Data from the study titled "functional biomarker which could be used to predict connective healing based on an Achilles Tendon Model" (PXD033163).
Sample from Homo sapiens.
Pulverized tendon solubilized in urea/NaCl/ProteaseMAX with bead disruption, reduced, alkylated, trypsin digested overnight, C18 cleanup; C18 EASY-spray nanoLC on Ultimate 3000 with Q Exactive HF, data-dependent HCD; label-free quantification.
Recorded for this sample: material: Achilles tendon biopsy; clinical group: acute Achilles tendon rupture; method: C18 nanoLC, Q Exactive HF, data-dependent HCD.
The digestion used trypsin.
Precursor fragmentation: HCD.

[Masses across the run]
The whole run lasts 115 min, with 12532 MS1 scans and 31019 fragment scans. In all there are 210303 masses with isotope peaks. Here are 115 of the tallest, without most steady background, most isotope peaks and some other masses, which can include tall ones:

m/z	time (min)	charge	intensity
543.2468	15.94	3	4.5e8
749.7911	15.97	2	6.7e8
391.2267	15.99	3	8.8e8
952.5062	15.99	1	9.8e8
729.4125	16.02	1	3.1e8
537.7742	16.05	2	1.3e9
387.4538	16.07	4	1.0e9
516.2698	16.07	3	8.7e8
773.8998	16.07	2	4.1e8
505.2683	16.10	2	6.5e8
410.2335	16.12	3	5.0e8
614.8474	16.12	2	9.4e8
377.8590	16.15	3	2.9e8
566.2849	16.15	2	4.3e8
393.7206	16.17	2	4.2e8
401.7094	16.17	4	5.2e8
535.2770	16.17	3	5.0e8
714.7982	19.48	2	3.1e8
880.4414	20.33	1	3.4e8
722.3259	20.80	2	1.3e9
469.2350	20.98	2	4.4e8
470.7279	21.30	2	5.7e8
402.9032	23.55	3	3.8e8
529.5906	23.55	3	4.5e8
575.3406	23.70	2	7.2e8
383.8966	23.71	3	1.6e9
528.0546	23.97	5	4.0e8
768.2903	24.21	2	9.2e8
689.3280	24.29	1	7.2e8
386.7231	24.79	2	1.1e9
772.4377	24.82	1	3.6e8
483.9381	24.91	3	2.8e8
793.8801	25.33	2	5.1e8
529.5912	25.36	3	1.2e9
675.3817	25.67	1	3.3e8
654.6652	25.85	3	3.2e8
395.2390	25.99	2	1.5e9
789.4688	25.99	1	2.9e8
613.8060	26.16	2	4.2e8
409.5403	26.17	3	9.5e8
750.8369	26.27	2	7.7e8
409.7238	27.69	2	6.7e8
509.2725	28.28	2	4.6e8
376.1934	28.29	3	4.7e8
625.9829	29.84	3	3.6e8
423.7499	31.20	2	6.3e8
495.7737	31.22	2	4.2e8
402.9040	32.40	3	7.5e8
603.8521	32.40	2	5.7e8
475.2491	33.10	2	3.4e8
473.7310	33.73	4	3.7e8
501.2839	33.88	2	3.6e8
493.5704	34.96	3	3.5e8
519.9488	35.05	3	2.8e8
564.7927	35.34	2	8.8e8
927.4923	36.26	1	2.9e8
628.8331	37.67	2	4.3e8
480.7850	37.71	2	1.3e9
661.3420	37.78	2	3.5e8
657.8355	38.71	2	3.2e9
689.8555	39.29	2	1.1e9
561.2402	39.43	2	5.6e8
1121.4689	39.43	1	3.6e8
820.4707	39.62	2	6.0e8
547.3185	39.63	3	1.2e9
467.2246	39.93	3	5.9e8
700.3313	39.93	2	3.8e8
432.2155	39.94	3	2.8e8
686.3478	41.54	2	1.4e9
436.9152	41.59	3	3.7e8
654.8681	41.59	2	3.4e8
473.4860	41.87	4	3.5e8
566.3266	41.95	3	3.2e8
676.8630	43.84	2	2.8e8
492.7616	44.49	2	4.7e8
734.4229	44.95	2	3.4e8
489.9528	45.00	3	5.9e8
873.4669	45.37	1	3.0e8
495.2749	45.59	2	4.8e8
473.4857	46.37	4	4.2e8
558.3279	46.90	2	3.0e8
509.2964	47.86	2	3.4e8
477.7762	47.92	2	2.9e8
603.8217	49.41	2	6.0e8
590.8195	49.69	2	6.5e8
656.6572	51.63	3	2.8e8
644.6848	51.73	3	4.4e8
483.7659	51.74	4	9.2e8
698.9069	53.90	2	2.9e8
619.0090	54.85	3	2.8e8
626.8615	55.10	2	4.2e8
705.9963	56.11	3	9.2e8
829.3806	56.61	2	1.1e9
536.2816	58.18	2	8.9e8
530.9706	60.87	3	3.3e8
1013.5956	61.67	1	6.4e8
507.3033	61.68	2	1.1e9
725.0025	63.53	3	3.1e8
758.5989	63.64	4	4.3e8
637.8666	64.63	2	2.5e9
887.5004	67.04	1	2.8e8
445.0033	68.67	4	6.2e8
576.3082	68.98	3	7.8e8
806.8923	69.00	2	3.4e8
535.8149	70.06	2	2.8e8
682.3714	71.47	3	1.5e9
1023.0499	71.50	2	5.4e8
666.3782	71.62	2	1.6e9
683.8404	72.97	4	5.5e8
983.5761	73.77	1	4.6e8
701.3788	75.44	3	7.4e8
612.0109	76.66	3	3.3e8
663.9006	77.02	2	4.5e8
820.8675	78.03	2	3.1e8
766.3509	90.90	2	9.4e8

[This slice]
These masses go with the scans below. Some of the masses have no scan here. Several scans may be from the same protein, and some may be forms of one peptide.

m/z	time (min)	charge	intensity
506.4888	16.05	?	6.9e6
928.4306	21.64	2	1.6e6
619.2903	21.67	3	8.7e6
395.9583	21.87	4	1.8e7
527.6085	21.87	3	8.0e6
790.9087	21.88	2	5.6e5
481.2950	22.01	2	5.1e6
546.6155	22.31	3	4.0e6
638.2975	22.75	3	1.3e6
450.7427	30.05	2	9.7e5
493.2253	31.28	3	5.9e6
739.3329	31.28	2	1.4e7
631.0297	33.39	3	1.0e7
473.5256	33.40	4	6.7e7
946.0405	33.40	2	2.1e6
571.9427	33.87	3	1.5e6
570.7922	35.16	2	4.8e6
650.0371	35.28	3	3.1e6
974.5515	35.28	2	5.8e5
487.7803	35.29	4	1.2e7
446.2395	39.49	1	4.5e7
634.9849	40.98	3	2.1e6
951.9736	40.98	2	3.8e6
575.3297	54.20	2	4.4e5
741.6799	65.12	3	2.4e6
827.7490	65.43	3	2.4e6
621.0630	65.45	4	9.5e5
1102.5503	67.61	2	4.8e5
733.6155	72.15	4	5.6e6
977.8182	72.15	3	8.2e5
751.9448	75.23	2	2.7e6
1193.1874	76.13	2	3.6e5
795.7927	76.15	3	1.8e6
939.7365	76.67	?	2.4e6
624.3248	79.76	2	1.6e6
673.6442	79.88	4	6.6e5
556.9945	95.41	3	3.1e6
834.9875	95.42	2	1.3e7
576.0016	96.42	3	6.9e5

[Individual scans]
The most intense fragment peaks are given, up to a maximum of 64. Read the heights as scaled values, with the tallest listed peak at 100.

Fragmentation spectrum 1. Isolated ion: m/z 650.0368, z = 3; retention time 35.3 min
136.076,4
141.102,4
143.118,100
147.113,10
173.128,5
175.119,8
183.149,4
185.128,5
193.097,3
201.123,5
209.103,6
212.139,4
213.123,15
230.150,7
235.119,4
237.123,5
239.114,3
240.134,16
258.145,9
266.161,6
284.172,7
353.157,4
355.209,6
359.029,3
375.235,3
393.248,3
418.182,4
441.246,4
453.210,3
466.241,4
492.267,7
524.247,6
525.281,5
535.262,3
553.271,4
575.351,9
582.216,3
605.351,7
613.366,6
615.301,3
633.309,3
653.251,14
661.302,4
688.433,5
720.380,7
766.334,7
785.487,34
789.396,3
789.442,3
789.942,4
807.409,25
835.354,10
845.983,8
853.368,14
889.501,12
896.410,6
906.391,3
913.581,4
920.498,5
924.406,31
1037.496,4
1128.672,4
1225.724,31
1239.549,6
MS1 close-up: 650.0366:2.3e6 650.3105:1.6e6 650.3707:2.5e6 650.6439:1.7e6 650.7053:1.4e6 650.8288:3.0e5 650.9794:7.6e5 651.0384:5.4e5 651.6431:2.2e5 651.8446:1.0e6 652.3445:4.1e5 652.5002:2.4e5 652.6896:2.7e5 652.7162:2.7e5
Possible sequences: {"[Carbamidomethyl]-LSINTHPSQKPLSITVR": "90%"}
Protein: Complement C3 (C3, P01024)
Ion assignments:
  143.118 a1
  785.487 y7
  1225.724 y11
  240.134 b2-H2O
  889.501 y16^2+
  575.351 y5
  258.145 b2
  175.119 y1
  845.983 y15^2+
  230.150 a2
  613.366 y11^2+
  688.433 y6
  201.123 int. SI
  173.128 int. SI-CO
  235.119 int. HP
  913.581 y8
  441.246 int. PSQK
  466.241 int. INTH
  353.157 int. NTH
  789.942 y14^2+ isotope
  1128.672 y10
  393.248 y7^2+
  789.442 y14^2+
  239.114 int. TH
  375.235 y3

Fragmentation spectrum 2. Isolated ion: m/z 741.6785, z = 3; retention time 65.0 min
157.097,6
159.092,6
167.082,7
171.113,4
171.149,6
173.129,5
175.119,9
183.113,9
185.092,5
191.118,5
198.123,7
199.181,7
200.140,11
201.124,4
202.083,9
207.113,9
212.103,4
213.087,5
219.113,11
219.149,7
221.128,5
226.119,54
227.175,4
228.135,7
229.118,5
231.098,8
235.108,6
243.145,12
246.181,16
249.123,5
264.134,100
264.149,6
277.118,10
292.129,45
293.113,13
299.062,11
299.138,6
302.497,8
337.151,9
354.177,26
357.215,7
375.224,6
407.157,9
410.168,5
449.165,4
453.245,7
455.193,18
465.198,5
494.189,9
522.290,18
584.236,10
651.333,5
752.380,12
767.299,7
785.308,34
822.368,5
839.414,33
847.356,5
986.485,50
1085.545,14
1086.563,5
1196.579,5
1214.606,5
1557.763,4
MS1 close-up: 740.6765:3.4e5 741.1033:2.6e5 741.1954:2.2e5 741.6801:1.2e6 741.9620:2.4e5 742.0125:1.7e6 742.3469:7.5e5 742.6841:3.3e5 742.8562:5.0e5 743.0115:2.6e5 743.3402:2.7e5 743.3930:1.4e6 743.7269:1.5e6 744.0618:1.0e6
Possible sequences: {"[Carbamidomethyl]-AYYENSPQQVFSTEFEVK": "75%", "something unlisted": "25%"}
Protein: Complement C3 (C3, P01024), if the peptide is right
Ion assignments:
  264.134 a2
  226.119 int. PQ
  986.485 y8
  292.129 b2
  785.308 b6
  839.414 y7
  354.177 int. PQQ
  455.193 b3
  522.290 y4
  246.181 y2
  1085.545 y9
  293.113 int. YE
  752.380 y6
  200.140 int. QV-CO
  584.236 b4
  277.118 int. EF
  494.189 int. YENS
  407.157 int. YEN
  207.113 int. FS-CO
  202.083 int. NS
  231.098 int. TE
  357.215 y3-H2O
  228.135 int. QV
  767.299 b6-H2O
  198.123 int. PQ-CO
  453.245 int. PQQV
  167.082 int. SP-H2O
  375.224 y3
  235.108 int. FS
  157.097 int. SP-CO
  651.333 y5
  185.092 int. SP
  1196.579 y10-NH3
  465.198 int. FSTE
  229.118 int. EV
  213.087 int. TE-H2O
  249.123 int. EF-CO
  201.124 int. EV-CO

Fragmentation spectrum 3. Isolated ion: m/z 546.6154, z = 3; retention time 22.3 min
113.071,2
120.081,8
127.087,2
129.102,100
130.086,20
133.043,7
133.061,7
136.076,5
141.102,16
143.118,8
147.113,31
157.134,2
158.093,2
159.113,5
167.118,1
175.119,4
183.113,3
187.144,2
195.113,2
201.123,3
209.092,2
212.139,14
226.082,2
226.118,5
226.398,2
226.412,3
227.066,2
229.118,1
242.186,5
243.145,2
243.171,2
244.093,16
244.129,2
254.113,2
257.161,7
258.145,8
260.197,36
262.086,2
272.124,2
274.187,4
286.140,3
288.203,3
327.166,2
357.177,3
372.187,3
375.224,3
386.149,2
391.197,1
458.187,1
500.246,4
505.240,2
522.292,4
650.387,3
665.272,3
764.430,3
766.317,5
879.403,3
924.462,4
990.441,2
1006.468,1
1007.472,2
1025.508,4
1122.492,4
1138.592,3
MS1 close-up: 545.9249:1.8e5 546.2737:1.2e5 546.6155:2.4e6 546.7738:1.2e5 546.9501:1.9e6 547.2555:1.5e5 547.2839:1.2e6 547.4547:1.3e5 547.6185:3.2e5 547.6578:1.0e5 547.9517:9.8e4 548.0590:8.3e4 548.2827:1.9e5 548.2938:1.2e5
Possible sequences: {"[Carbamidomethyl]-AKDQLTC[Carbamidomethyl]NKFDLK": "70%", "something unlisted": "30%"}
Protein: Complement C3 (C3, P01024), if the peptide is right
Ion assignments:
  129.102 y1-H2O
  260.197 y2
  147.113 y1
  130.086 y1-NH3
  120.081 b2-H2O^2+
  133.043 immonium C(cam)
  257.161 b2
  242.186 y2-H2O
  1025.508 y8
  522.292 y4
  924.462 y7
  500.246 b4
  375.224 y3
  372.187 b3
  764.430 y6
  357.177 int. DQL
  650.387 y5
  1138.592 y9
  505.240 int. NKFD
  243.171 y2-NH3
  391.197 int. KFD

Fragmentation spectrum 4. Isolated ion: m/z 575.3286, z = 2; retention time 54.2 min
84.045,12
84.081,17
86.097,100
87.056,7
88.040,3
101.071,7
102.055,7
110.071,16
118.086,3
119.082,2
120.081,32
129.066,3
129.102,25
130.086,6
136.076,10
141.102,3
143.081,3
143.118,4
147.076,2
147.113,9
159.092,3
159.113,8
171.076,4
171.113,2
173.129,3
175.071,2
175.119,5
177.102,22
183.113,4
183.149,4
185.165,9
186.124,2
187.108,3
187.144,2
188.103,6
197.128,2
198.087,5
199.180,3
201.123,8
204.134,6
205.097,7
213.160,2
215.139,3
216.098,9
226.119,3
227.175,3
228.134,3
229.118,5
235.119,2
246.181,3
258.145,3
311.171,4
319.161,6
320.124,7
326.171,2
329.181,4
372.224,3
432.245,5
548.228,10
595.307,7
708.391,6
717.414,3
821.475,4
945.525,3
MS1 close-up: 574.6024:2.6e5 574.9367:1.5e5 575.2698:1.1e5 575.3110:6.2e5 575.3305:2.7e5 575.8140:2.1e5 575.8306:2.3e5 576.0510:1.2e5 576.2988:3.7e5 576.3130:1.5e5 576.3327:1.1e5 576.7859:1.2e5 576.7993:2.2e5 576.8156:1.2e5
Possible sequences: {"NTLIIYLD[Carbamidomethyl]K": "70%", "NTLIIYLDK[Carbamidomethyl]": "5%", "something unlisted": "25%"}
Protein: Complement C3 (C3, P01024), if the peptide is right
Ion assignments (top candidate):
  86.097 immonium L/I
  129.102 y1-H2O
  84.081 immonium K-NH3
  136.076 immonium Y
  147.113 y1
  216.098 b2
  595.307 y4
  87.056 a1
  188.103 a2
  130.086 y1-NH3
  319.161 y2
  708.391 y5
  432.245 y3
  198.087 b2-H2O
  311.171 b3-H2O
  329.181 b3
  821.475 y6

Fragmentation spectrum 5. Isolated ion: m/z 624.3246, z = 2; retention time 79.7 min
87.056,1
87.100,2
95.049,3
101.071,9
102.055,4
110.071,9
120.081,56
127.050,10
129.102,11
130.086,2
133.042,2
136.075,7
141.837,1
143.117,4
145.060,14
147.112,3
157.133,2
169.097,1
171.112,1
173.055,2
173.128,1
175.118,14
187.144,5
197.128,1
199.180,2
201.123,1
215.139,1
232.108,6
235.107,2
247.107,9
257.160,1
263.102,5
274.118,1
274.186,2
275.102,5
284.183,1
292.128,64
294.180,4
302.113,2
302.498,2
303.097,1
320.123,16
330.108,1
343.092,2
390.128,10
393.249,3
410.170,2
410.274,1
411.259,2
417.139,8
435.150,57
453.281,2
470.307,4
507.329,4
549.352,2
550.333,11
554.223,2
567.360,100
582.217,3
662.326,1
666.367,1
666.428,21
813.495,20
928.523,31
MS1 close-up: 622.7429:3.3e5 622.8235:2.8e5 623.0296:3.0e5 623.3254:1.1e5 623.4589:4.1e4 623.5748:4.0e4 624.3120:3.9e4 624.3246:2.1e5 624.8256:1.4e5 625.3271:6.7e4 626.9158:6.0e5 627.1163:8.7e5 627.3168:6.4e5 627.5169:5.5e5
Possible sequences: {"[Carbamidomethyl]-DFDFVPPVVR": "80%", "D[Carbamidomethyl]FDFVPPVVR": "10%"}
Protein: Complement C3 (C3, P01024)
Ion assignments (top candidate):
  567.360 y5
  292.128 a2
  435.150 b3
  120.081 immonium F
  928.523 y8
  666.428 y6
  813.495 y7
  320.123 b2
  145.060 a1
  175.118 y1
  550.333 y5-NH3
  417.139 b3-H2O
  263.102 int. FD
  294.180 int. VPP
  470.307 y4
  393.249 int. VPPV
  582.217 b4
  274.186 y2
  235.107 int. FD-CO
  554.223 a4
  410.170 int. FDF
  302.113 b2-H2O
  173.055 b1
  453.281 y4-NH3
  197.128 int. VP
  284.183 y5^2+
  257.160 y2-NH3

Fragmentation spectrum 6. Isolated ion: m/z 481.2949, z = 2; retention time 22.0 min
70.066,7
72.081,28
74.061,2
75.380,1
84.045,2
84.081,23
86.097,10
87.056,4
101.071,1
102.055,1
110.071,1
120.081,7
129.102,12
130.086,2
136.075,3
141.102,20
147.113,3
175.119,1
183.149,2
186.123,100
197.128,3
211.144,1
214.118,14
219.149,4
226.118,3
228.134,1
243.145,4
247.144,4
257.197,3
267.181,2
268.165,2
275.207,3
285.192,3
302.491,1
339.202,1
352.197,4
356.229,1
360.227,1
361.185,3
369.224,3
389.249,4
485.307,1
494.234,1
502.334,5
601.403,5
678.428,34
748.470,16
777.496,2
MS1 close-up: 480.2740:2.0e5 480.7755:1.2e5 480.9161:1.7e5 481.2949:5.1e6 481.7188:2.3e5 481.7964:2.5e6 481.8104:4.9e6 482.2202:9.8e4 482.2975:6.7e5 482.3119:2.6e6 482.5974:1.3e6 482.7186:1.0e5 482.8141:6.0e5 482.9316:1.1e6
Possible sequences: {"[Carbamidomethyl]-GVFVLNKK": "70%", "something unlisted": "30%"}
Protein: Complement C3 (C3, P01024), if the peptide is right
Ion assignments:
  186.123 a2
  72.081 immonium V
  84.081 immonium K-NH3
  748.470 y6
  214.118 b2
  129.102 y1-H2O
  86.097 immonium L/I
  120.081 immonium F
  502.334 y4
  601.403 y5
  87.056 a1
  219.149 int. VF-CO
  243.145 int. NK
  389.249 y3
  247.144 int. VF
  147.113 y1
  257.197 y2-H2O
  361.185 b3
  275.207 y2
  130.086 y1-NH3
  228.134 int. LN
  356.229 int. LNK
  360.227 int. FVL
  485.307 y4-NH3

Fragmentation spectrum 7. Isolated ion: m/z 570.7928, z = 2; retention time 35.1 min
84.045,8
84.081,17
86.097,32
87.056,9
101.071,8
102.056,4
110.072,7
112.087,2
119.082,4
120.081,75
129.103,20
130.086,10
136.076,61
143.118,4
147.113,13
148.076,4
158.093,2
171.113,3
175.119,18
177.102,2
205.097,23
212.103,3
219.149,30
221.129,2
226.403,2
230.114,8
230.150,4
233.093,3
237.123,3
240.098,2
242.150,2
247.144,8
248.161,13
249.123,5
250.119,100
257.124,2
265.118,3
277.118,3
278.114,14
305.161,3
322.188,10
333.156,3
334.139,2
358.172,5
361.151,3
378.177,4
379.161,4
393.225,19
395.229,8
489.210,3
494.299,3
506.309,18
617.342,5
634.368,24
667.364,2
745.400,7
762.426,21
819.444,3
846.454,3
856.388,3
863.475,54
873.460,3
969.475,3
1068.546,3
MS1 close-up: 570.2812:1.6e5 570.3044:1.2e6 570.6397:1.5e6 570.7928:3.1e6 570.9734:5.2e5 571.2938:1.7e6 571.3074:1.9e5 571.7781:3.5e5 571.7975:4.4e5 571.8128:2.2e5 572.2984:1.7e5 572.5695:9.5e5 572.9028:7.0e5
Possible sequences: {"[Carbamidomethyl]-GYTQQLAFR": "65%", "something unlisted": "35%"}
Protein: Complement C3 (C3, P01024), if the peptide is right
Ion assignments:
  250.119 a2
  120.081 immonium F
  136.076 immonium Y
  863.475 y7
  86.097 immonium L/I
  634.368 y5
  762.426 y6
  393.225 y3
  175.119 y1
  506.309 y4
  278.114 b2
  322.188 y2
  87.056 a1
  84.045 immonium Q-NH3
  101.071 immonium Q
  230.114 int. TQ
  745.400 y6-NH3
  358.172 int. TQQ
  617.342 y5-NH3
  379.161 b3
  846.454 y7-NH3
  305.161 y2-NH3
  265.118 int. YT
  489.210 b4-H2O
  361.151 b3-H2O
  212.103 int. TQ-H2O
  237.123 int. YT-CO
  242.150 int. QL
  257.124 int. QQ
  112.087 immonium R-NH3
  158.093 y1-NH3

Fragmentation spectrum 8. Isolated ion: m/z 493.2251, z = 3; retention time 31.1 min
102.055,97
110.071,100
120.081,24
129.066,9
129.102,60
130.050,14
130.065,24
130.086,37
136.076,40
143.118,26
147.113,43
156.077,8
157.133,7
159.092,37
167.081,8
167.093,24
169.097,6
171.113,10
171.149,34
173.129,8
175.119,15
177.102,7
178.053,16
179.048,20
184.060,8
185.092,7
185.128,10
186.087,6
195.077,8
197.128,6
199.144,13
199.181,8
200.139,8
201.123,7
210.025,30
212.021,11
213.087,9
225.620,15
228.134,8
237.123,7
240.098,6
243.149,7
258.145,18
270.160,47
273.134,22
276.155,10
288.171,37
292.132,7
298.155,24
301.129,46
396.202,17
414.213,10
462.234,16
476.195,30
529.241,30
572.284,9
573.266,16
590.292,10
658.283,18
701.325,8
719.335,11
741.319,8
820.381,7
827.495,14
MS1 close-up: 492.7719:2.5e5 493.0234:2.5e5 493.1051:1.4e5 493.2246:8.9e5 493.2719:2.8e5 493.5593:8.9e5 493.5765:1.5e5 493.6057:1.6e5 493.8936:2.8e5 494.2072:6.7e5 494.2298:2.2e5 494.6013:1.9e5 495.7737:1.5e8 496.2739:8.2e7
Possible sequences: {"HYLDETEQWEK": "99%"}
Protein: Complement C3 (C3, P01024)
Ion assignments:
  110.071 immonium H
  102.055 immonium E
  129.102 y1-H2O
  301.129 b2
  147.113 y1
  136.076 immonium Y
  130.086 y1-NH3
  159.092 immonium W
  529.241 b4
  273.134 a2
  258.145 y2-H2O
  658.283 b5
  396.202 b3-H2O
  573.266 y4-NH3
  462.234 y3
  719.335 y5
  590.292 y4
  414.213 b3
  276.155 y2
  572.284 y4-H2O
  701.325 y5-H2O
  741.319 b6-H2O
  820.381 y6

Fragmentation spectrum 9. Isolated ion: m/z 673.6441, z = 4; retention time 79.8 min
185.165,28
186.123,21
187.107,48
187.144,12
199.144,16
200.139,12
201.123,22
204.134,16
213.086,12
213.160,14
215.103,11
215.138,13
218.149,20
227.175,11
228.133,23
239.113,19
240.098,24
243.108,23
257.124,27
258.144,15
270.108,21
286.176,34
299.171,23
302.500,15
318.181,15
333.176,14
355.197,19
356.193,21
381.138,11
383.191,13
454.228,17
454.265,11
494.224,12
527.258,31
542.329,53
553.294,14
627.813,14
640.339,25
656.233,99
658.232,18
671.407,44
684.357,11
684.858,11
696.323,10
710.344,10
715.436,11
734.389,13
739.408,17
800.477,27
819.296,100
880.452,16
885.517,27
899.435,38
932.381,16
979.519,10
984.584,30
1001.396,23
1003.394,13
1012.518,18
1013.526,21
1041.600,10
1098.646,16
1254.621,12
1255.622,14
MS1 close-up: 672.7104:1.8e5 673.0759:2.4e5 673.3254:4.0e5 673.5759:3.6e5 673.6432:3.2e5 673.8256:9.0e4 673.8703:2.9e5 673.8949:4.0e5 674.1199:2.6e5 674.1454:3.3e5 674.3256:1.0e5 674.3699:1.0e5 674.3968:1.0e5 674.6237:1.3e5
Possible sequences: {"AVQQPDGLAVLGIFLK[Carbamidomethyl]VGSAKPGLQK": "25%", "AVQQPDGLAVLGIFLKVGSAK[Carbamidomethyl]PGLQK": "15%", "something unlisted": "60%"}
Protein: Carbonic anhydrase 2 (CA2, P00918), if the peptide is right
Ion assignments (top candidate):
  542.329 y5
  984.584 y10
  885.517 y9
  800.477 y15^2+
  299.171 b3
  880.452 b9
  258.144 y2-NH3
  715.436 y13^2+
  696.323 b7
  979.519 b10

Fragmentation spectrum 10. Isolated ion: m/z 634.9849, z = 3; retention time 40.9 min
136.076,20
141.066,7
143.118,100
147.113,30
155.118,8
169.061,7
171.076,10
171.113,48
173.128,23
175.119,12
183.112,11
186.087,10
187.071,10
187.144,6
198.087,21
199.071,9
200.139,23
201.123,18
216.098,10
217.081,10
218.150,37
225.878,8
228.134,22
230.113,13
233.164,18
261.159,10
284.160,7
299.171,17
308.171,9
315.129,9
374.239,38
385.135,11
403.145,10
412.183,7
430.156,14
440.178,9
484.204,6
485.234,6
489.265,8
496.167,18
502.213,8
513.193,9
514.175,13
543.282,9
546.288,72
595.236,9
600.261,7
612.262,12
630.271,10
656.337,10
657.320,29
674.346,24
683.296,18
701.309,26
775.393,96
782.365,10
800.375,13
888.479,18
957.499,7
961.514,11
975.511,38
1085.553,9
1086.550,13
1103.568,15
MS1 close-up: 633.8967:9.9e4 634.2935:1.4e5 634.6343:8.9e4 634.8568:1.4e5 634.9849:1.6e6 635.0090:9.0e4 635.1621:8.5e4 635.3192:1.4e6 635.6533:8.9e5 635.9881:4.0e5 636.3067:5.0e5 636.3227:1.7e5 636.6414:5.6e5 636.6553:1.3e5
Possible sequences: {"AVQGEDTVQSLTQGDGVAK": "99%"}
Protein: Complement C3 (C3, P01024)
Ion assignments:
  143.118 a2
  775.393 y8
  546.288 y6
  171.113 b2
  374.239 y4
  975.511 y10
  218.150 y2
  147.113 y1
  657.320 y7-NH3
  701.309 b7
  674.346 y7
  200.139 y2-H2O
  228.134 int. VQ
  198.087 int. QS-H2O
  201.123 y2-NH3
  888.479 y9
  683.296 b7-H2O
  299.171 b3
  1103.568 y11
  430.156 int. QGED
  1086.550 y11-NH3
  230.113 int. TQ
  800.375 b8
  403.145 int. GEDT
  186.087 int. QG
  216.098 int. QS
  656.337 y7-H2O
  187.071 int. GE
  217.081 int. DT
  782.365 b8-H2O
  1085.553 y11-H2O
  315.129 int. QGE
  543.282 y11-H2O^2+
  199.071 int. DT-H2O
  489.265 y5
  957.499 y10-H2O
  600.261 b6
  169.061 int. GE-H2O
  485.234 b5

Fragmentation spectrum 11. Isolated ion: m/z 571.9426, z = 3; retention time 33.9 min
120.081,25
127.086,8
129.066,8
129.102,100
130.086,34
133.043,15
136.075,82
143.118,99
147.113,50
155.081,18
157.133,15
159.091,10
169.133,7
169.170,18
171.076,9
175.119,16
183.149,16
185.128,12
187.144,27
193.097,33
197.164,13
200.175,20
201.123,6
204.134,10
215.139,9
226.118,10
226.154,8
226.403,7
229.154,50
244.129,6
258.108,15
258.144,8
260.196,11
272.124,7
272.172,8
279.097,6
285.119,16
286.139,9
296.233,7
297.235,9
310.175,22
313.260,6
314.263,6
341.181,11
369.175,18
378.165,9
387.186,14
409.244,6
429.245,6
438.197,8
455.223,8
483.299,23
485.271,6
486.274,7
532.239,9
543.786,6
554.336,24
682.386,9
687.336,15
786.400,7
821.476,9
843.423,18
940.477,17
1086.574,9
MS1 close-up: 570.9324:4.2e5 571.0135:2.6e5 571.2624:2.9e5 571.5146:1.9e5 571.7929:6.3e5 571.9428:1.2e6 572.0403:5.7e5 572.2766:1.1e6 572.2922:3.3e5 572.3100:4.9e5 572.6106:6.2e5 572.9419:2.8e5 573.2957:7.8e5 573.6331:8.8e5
Possible sequences: {"[Carbamidomethyl]-LDKAC[Carbamidomethyl]EPGVDYVYK": "70%", "something unlisted": "30%"}
Protein: Complement C3 (C3, P01024), if the peptide is right
Ion assignments:
  129.102 y1-H2O
  143.118 a1
  136.075 immonium Y
  147.113 y1
  130.086 y1-NH3
  310.175 y2
  369.175 int. PGVD
  843.423 y7
  940.477 y8
  133.043 immonium C(cam)
  687.336 y5
  286.139 b2
  532.239 int. PGVDY
  378.165 int. VDY
  258.144 a2
  272.124 int. GVD
  786.400 y6
  485.271 b4
  409.244 y3

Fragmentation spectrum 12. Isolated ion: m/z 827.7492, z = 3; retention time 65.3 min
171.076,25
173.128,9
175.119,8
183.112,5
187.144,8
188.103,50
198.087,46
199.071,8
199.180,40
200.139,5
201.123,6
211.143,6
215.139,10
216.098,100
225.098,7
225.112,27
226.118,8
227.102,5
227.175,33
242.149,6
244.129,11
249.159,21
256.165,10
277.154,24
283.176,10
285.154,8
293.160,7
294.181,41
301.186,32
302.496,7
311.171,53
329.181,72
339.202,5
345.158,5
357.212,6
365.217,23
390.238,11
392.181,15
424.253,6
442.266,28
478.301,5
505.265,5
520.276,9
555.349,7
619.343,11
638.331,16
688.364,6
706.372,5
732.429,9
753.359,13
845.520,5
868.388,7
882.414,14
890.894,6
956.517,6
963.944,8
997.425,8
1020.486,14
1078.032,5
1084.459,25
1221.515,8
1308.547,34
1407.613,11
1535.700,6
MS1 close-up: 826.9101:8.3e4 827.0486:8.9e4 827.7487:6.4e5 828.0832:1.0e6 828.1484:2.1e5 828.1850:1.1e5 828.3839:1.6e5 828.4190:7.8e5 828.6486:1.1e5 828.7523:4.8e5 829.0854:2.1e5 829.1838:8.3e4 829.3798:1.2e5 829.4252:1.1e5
Possible sequences: {"NTLIIYLDKVSHSEDDC[Carbamidomethyl]LAFK": "99%"}
Protein: Complement C3 (C3, P01024)
Ion assignments:
  216.098 b2
  329.181 b3
  311.171 b3-H2O
  188.103 a2
  198.087 b2-H2O
  294.181 y2
  199.180 int. LI-CO
  1308.547 y11
  227.175 int. LI
  301.186 a3
  442.266 b4
  1084.459 y9
  277.154 y2-NH3
  365.217 y3
  638.331 y5
  392.181 int. YLD
  882.414 y15^2+
  1020.486 y17^2+
  753.359 y6
  244.129 int. DK
  1407.613 y12
  390.238 int. IIY
  215.139 int. TL
  520.276 int. YLDK
  963.944 y16^2+
  199.071 b2-NH3
  187.144 int. TL-CO
  1221.515 y10
  997.425 y8
  555.349 b5
  225.098 int. SH
  868.388 y7
  1535.700 y13
  424.253 b4-H2O
  357.212 int. LDK
  505.265 int. IYLD
  345.158 int. C[Carbamidomethyl]LA
  183.112 y3^2+
  478.301 y4

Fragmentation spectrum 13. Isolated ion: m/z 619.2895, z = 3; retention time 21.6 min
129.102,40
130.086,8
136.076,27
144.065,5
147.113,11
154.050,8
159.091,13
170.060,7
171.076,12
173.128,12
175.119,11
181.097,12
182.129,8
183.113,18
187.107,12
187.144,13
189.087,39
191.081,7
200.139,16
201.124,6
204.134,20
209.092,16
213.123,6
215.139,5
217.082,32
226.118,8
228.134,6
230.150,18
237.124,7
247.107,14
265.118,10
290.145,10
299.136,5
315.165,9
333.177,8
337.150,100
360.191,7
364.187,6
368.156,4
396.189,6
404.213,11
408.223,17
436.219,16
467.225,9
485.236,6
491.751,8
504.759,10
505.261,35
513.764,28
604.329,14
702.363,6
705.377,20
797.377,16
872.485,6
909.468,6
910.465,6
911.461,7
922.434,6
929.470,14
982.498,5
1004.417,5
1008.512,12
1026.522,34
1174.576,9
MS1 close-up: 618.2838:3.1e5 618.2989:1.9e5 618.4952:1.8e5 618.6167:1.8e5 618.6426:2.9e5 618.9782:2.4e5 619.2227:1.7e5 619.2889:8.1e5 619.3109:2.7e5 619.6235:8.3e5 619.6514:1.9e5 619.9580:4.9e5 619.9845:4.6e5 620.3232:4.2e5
Possible sequences: {"SEETKENEGFTVTAEGK": "99%"}
Protein: Complement C3 (C3, P01024)
Ion assignments:
  129.102 y1-H2O
  189.087 a2
  505.261 y5
  217.082 b2
  204.134 y2
  705.377 y7
  604.329 y6
  187.107 y2-NH3
  147.113 y1
  404.213 y4
  315.165 y3-H2O
  333.177 y3
  130.086 y1-NH3
  910.465 y9 isotope
  909.468 y9
  1004.417 b9

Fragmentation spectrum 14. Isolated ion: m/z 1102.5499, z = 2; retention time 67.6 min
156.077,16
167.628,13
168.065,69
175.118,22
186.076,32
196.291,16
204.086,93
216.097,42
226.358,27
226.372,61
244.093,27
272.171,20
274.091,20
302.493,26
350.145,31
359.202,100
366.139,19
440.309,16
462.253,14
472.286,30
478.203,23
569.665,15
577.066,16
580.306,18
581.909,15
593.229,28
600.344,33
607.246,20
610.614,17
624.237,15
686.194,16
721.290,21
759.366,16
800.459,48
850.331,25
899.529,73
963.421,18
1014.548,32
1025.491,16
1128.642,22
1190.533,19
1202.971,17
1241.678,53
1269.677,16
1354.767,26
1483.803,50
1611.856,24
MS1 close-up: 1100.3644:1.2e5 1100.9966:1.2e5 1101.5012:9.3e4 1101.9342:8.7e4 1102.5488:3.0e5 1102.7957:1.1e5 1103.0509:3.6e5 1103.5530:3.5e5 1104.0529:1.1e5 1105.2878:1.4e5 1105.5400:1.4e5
Possible sequences: {"[Carbamidomethyl]-DAPDHQELNLDVSLQLPSR": "30%", "D[Carbamidomethyl]APDHQELNLDVSLQLPSR": "20%", "DAPDH[Carbamidomethyl]QELNLDVSLQLPSR": "10%", "something unlisted": "40%"}
Protein: Complement C3 (C3, P01024), if the peptide is right
Ion assignments (top candidate):
  359.202 y3
  899.529 y8
  1241.678 y11
  1483.803 y13
  800.459 y7
  216.097 a2
  600.344 y5
  1014.548 y9
  350.145 int. PDH
  472.286 y4
  593.229 b5
  244.093 b2
  1354.767 y12
  850.331 b7
  1611.856 y14
  478.203 int. PDHQ
  175.118 y1
  721.290 b6
  607.246 int. PDHQE
  1190.533 b10
  963.421 b8

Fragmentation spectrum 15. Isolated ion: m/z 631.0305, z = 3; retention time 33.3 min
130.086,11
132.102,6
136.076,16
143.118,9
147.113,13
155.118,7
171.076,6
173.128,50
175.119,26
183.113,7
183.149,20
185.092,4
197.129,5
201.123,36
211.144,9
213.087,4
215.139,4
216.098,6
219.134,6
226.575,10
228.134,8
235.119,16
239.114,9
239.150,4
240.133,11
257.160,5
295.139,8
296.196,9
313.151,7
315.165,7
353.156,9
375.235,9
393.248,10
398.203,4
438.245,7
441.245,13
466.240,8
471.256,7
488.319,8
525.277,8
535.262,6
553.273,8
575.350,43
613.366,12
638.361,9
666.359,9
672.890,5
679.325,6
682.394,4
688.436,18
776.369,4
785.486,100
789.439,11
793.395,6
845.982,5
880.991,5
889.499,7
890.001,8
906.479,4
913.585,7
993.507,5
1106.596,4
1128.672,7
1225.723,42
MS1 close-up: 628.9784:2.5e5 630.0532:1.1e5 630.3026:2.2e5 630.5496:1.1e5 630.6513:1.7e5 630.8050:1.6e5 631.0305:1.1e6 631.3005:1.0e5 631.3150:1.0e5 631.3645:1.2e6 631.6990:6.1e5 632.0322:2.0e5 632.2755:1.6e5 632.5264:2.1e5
Relative to scan 1, the neutral mass is about 57.02 Da lighter. Recurring here: that scan's y7^2+, y8, y10, y11, y11^2+, y14^2+, y15^2+ and y16^2+. Moved by the same mass: scan 1's b2 to 201.123.
Possible sequences: {"LSINTHPSQKPLSITVR": "99%"}
Protein: Complement C3 (C3, P01024)
Ion assignments:
  785.486 y7
  173.128 a2
  575.350 y5
  1225.723 y11
  201.123 b2
  175.119 y1
  183.149 int. PL-CO
  688.436 y6
  235.119 int. HP
  441.245 int. PSQK
  613.366 y11^2+
  789.439 y14^2+
  393.248 y7^2+
  296.196 b3-H2O
  239.114 int. TH
  211.144 int. PL
  666.359 b6
  353.156 int. NTH
  375.235 y3
  638.361 a6
  488.319 y4
  890.001 y16^2+ isotope
  228.134 int. IN
  295.139 int. PSQ-H2O
  466.240 int. INTH
  183.113 b2-H2O
  913.585 y8
  1128.672 y10
  315.165 int. SIN
  889.499 y16^2+
  313.151 int. PSQ
  216.098 int. NT
  845.982 y15^2+
  257.160 y2-NH3
  197.129 int. IT-H2O
  880.991 y16-NH3^2+
  672.890 y12-H2O^2+
  185.092 int. PS
  215.139 int. IT
  1106.596 b10

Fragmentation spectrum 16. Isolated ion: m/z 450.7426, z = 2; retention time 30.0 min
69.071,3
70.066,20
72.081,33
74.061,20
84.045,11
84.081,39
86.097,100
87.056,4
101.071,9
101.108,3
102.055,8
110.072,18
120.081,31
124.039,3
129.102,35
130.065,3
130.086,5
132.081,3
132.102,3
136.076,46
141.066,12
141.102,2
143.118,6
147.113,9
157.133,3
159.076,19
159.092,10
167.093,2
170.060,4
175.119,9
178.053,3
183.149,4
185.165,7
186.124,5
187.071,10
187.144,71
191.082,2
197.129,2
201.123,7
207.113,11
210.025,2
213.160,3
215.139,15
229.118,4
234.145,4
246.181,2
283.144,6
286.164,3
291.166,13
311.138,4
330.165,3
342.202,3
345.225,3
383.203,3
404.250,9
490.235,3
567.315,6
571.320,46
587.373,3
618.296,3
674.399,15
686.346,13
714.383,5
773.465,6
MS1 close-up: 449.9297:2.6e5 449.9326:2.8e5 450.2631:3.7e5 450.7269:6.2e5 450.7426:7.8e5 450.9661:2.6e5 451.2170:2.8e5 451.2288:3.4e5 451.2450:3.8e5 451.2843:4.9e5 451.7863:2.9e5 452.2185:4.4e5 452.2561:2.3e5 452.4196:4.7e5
Possible sequences: unassigned

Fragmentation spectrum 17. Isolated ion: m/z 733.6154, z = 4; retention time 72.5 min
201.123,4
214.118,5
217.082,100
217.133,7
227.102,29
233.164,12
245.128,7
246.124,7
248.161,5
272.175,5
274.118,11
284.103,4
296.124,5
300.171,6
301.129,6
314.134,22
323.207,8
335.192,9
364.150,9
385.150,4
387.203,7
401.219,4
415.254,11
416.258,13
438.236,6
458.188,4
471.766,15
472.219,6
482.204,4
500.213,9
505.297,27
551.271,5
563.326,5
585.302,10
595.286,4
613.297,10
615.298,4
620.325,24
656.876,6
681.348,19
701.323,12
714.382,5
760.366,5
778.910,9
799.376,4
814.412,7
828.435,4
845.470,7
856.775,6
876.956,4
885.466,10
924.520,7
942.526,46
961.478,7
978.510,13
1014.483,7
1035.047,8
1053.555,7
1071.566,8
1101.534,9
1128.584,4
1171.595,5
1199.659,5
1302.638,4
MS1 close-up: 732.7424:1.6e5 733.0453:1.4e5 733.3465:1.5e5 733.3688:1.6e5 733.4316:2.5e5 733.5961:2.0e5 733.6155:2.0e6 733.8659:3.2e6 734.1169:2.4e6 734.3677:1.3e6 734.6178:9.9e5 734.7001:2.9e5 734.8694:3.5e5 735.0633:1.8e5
Possible sequences: {"SEFPESWLWNVEDLKEPPKN[Deamidated]GISTK": "99%"}
Protein: Complement C3 (C3, P01024)
Ion assignments:
  217.082 b2
  942.526 y9
  227.102 int. PE
  505.297 y5
  620.325 y6
  314.134 int. PES
  471.766 y9^2+
  978.510 y17^2+
  274.118 int. SW
  885.466 y16^2+
  613.297 int. PESWL
  364.150 b3
  335.192 y3
  500.213 int. PESW
  778.910 y14^2+
  1071.566 y10
  323.207 int. PPK
  1035.047 y18^2+
  245.128 int. FP
  1053.555 y10-H2O
  924.520 y9-H2O
  217.133 int. FP-CO
  246.124 int. SW-CO
  845.470 y8
  387.203 int. SWL
  656.876 y12^2+
  301.129 int. WN
  300.171 int. WL
  856.775 y22^3+
  438.236 int. PPKN[Deamidated]
  248.161 y2
  1199.659 y11
  272.175 int. WL-CO
  214.118 int. NV
  1171.595 y20^2+
  296.124 int. PES-H2O
  201.123 int. IS
  876.956 y16-NH3^2+
  799.376 int. PESWLW
  458.188 int. NVED

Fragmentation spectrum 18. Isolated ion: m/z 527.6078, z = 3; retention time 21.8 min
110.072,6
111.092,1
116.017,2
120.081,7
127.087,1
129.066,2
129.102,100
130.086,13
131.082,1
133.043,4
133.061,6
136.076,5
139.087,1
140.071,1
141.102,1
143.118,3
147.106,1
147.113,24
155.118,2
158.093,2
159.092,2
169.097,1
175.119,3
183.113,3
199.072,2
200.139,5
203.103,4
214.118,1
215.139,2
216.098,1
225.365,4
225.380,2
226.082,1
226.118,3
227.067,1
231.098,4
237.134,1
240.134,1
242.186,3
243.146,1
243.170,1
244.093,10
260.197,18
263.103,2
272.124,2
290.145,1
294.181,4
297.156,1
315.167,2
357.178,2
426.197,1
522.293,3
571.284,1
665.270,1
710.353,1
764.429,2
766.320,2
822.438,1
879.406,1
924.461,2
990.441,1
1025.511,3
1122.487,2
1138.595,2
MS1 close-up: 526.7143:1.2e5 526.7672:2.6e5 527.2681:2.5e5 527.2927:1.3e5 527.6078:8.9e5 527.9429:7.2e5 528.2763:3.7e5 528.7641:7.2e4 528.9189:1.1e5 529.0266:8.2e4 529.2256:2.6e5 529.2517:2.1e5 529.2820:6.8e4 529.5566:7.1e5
Possible sequences: {"AKDQLTC[Carbamidomethyl]NKFDLK": "99%"}
Protein: Complement C3 (C3, P01024)
Ion assignments:
  129.102 y1-H2O
  147.113 y1
  260.197 y2
  130.086 y1-NH3
  120.081 immonium F
  200.139 b2
  133.043 immonium C(cam)
  242.186 y2-H2O
  183.113 b2-NH3
  1025.511 y8
  522.293 y4
  357.178 int. DQL
  315.167 b3
  924.461 y7
  764.429 y6
  1138.595 y9
  426.197 b4-NH3
  243.170 y2-NH3
  297.156 b3-H2O

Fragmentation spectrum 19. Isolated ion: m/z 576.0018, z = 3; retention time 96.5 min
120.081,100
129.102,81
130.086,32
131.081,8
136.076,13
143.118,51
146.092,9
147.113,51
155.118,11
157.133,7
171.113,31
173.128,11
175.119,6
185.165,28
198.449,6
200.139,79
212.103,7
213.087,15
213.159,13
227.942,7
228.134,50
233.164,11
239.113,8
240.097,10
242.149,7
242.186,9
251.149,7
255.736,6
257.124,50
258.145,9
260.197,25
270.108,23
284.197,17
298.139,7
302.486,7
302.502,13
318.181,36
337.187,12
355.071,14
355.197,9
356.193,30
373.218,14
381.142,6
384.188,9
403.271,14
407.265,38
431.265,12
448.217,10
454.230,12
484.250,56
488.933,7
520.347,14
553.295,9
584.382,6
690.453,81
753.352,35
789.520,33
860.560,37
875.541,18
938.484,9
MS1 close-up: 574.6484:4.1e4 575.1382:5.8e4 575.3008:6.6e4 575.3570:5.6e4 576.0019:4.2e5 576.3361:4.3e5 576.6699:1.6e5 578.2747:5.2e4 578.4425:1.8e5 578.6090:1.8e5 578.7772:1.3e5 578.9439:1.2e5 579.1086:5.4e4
Possible sequences: {"[Carbamidomethyl]-AVQQPDGLAVLGIFLK": "75%", "something unlisted": "25%"}
Protein: Carbonic anhydrase 2 (CA2, P00918), if the peptide is right
Ion assignments:
  120.081 immonium F
  690.453 y6
  129.102 y1-H2O
  200.139 a2
  484.250 b4
  147.113 y1
  143.118 int. GL-CO
  228.134 b2
  257.124 int. QQ
  407.265 y3
  860.560 y8
  318.181 int. GIF
  753.352 b7
  789.520 y7
  130.086 y1-NH3
  171.113 int. GL
  356.193 b3
  185.165 int. VL-CO
  260.197 y2
  270.108 int. PDG
  284.197 int. LAV
  213.087 int. PD
  520.347 y4
  213.159 int. VL
  431.265 int. LGIF
  454.230 int. PDGLA
  553.295 int. PDGLAV
  242.186 y2-H2O
  242.149 int. GLA

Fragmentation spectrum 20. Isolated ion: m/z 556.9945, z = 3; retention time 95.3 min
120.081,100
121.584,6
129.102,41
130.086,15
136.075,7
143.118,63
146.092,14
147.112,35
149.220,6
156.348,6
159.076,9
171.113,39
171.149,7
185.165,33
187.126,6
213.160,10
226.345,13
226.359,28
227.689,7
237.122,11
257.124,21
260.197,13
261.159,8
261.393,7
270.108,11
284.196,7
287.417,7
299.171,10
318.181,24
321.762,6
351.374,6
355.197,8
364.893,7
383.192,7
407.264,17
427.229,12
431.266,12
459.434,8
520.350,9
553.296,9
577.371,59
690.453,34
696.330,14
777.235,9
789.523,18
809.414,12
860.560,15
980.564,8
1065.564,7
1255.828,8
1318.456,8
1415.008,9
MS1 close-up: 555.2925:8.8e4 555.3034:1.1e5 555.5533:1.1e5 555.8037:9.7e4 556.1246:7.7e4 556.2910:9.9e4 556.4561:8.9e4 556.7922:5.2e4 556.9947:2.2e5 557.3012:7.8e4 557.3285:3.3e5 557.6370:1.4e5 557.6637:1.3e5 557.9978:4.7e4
Possible sequences: {"AVQQPDGLAVLGIFLK": "99%"}
Protein: Carbonic anhydrase 2 (CA2, P00918)
Ion assignments:
  120.081 immonium F
  143.118 a2
  577.371 y5
  129.102 y1-H2O
  171.113 b2
  147.112 y1
  690.453 y6
  185.165 int. VL-CO
  318.181 int. GIF
  257.124 int. QQ
  789.523 y7
  407.264 y3
  860.560 y8
  130.086 y1-NH3
  696.330 b7
  260.197 y2
  809.414 b8
  431.266 int. LGIF
  427.229 b4
  270.108 int. PDG
  213.160 int. VL
  299.171 b3
  520.350 y4
  553.296 int. PDGLAV
  261.159 int. IF
  284.196 int. LAV
  383.192 int. PDGL

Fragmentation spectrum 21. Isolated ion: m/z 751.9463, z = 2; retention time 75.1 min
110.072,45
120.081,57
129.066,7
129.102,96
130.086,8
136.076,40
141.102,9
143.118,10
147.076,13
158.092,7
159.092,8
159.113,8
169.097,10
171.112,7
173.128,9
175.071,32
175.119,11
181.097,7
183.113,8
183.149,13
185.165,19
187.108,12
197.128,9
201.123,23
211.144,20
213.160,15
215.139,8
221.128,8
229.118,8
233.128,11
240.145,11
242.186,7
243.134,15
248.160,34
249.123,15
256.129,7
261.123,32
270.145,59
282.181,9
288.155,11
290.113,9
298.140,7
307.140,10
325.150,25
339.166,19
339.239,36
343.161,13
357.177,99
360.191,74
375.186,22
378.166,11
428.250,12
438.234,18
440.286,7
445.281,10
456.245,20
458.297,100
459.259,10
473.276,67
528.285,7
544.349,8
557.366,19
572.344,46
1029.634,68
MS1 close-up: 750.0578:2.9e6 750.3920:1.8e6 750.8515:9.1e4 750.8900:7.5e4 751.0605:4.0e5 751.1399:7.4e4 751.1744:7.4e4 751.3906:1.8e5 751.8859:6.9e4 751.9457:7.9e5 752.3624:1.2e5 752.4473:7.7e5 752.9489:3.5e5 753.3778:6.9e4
Possible sequences: {"SSLSVPYVIVPLKT": "99%"}
Protein: Complement C3 (C3, P01024)
Ion assignments:
  458.297 y4
  357.177 b4-H2O
  360.191 int. VPY
  1029.634 y9
  473.276 int. PYVI
  270.145 b3-H2O
  572.344 int. PYVIV
  136.076 immonium Y
  339.239 int. PLK
  248.160 y2
  175.071 b2
  375.186 b4
  456.245 b5-H2O
  557.366 y5
  147.076 a2
  288.155 b3
  459.259 int. VPYV
  440.286 y4-H2O

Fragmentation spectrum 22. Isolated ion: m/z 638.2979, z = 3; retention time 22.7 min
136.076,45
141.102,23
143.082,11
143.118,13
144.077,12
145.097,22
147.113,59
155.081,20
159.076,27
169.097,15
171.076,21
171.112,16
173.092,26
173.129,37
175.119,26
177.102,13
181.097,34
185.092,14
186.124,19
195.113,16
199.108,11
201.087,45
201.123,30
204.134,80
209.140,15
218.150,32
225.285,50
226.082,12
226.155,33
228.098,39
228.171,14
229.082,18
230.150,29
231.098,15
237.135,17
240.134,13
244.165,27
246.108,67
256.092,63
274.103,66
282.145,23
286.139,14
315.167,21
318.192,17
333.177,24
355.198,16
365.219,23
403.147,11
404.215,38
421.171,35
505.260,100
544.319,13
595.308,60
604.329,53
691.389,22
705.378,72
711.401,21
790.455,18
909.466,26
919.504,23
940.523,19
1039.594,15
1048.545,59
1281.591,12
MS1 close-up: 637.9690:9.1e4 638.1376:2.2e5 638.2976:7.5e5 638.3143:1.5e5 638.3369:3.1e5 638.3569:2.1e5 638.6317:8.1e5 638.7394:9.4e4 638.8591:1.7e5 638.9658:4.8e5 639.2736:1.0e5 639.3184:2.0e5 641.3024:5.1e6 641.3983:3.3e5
Against scan 13, this peptide measures about 57.03 Da heavier. Recurring here: that scan's y1, y2, y3, y4, y5, y6, y7 and y9. Shifted by that mass: that scan's b2 to 274.103.
Possible sequences: {"[Carbamidomethyl]-SEETKENEGFTVTAEGK": "75%", "something unlisted": "25%"}
Protein: Complement C3 (C3, P01024), if the peptide is right
Ion assignments:
  505.260 y5
  204.134 y2
  705.378 y7
  246.108 a2
  274.103 b2
  256.092 b2-H2O
  147.113 y1
  604.329 y6
  404.215 y4
  909.466 y9
  333.177 y3
  315.167 y3-H2O
  186.124 y2-H2O
  1281.591 y12
  403.147 b3

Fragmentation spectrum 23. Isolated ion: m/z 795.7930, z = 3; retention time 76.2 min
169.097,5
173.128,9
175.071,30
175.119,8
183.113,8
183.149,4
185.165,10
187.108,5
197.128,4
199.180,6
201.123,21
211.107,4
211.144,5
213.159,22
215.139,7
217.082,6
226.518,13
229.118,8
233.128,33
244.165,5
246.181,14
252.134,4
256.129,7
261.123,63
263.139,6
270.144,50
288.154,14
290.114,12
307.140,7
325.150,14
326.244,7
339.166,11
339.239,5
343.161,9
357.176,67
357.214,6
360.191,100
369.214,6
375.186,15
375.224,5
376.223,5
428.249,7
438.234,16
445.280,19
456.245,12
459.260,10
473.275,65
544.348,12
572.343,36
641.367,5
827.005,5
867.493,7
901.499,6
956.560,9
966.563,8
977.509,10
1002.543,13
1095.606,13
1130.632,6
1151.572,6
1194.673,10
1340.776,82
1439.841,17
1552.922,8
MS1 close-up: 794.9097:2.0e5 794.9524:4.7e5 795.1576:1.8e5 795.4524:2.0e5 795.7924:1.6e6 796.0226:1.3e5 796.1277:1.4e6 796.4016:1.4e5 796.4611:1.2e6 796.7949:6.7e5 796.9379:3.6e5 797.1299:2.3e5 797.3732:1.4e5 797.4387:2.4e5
Compared with scan 21, the neutral mass is about 882.48 Da heavier. Shared peaks include that scan's b2, b3 and b4. Shifted by that mass: scan 21's y2 to 1130.632 (y10 here), y4 to 1340.776 (y12 here), y5 to 1439.841 (y13 here).
Possible sequences: {"SSLSVPYVIVPLKTGLQEVEVK": "99%"}
Protein: Complement C3 (C3, P01024)
Ion assignments:
  360.191 int. VPY
  1340.776 y12
  357.176 b4-H2O
  473.275 int. PYVI
  270.144 b3-H2O
  572.343 int. PYVIV
  175.071 b2
  1439.841 y13
  375.186 b4
  288.154 b3
  246.181 y2
  1002.543 y9
  456.245 b5-H2O
  459.260 int. VPYV
  1552.922 y14
  1130.632 y10
  357.214 y3-H2O
  901.499 y8
  376.223 int. YVI
  375.224 y3
  339.239 int. PLK

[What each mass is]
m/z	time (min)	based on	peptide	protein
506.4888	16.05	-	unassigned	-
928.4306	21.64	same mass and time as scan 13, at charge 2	SEETKENEGFTVTAEGK	C3
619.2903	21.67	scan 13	SEETKENEGFTVTAEGK	C3
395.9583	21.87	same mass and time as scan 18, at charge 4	AKDQLTC[Carbamidomethyl]NKFDLK	C3
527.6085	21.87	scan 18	AKDQLTC[Carbamidomethyl]NKFDLK	C3
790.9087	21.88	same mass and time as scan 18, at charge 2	AKDQLTC[Carbamidomethyl]NKFDLK	C3
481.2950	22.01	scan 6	[Carbamidomethyl]-GVFVLNKK (uncertain)	C3, if the peptide is right
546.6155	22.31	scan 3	[Carbamidomethyl]-AKDQLTC[Carbamidomethyl]NKFDLK (uncertain)	C3, if the peptide is right
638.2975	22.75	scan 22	[Carbamidomethyl]-SEETKENEGFTVTAEGK (uncertain)	C3, if the peptide is right
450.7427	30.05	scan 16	unassigned	-
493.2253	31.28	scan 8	HYLDETEQWEK	C3
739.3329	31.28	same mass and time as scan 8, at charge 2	HYLDETEQWEK	C3
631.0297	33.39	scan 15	LSINTHPSQKPLSITVR	C3
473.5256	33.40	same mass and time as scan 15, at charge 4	LSINTHPSQKPLSITVR	C3
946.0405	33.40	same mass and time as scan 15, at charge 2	LSINTHPSQKPLSITVR	C3
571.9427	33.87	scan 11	[Carbamidomethyl]-LDKAC[Carbamidomethyl]EPGVDYVYK (uncertain)	C3, if the peptide is right
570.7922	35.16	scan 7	[Carbamidomethyl]-GYTQQLAFR (uncertain)	C3, if the peptide is right
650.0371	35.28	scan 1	[Carbamidomethyl]-LSINTHPSQKPLSITVR	C3
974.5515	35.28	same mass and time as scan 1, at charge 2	[Carbamidomethyl]-LSINTHPSQKPLSITVR	C3
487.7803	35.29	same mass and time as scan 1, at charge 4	[Carbamidomethyl]-LSINTHPSQKPLSITVR	C3
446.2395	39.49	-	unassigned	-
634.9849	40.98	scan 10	AVQGEDTVQSLTQGDGVAK	C3
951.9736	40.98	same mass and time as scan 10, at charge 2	AVQGEDTVQSLTQGDGVAK	C3
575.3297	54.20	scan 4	NTLIIYLD[Carbamidomethyl]K (uncertain)	C3, if the peptide is right
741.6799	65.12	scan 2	[Carbamidomethyl]-AYYENSPQQVFSTEFEVK (uncertain)	C3, if the peptide is right
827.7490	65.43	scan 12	NTLIIYLDKVSHSEDDC[Carbamidomethyl]LAFK	C3
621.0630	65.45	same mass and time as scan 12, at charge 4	NTLIIYLDKVSHSEDDC[Carbamidomethyl]LAFK	C3
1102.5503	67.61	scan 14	[Carbamidomethyl]-DAPDHQELNLDVSLQLPSR (only a guess)	C3, if the peptide is right
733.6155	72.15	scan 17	SEFPESWLWNVEDLKEPPKN[Deamidated]GISTK	C3
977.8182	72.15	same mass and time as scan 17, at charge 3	SEFPESWLWNVEDLKEPPKN[Deamidated]GISTK	C3
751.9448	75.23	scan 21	SSLSVPYVIVPLKT	C3
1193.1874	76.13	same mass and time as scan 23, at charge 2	SSLSVPYVIVPLKTGLQEVEVK	C3
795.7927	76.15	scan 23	SSLSVPYVIVPLKTGLQEVEVK	C3
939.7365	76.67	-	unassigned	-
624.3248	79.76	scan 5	[Carbamidomethyl]-DFDFVPPVVR (site uncertain)	C3
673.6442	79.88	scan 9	AVQQPDGLAVLGIFLK[Carbamidomethyl]VGSAKPGLQK (only a guess)	CA2, if the peptide is right
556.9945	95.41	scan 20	AVQQPDGLAVLGIFLK	CA2
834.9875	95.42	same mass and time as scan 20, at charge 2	AVQQPDGLAVLGIFLK	CA2
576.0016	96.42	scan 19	[Carbamidomethyl]-AVQQPDGLAVLGIFLK (uncertain)	CA2, if the peptide is right

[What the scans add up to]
- Scans 1, 5, 8, 10, 12, 13, 15, 17, 18, 21 and 23: 10 peptides of Complement C3 (C3, P01024). These scans cover residues 390-425, 765-789, 892-913, 1026-1036, 1245-1254, 1321-1337, 1352-1364 and 1442-1462 of its 1663 residues. Scans 2, 3, 4, 6, 7, 11, 14 and 22 may belong here too.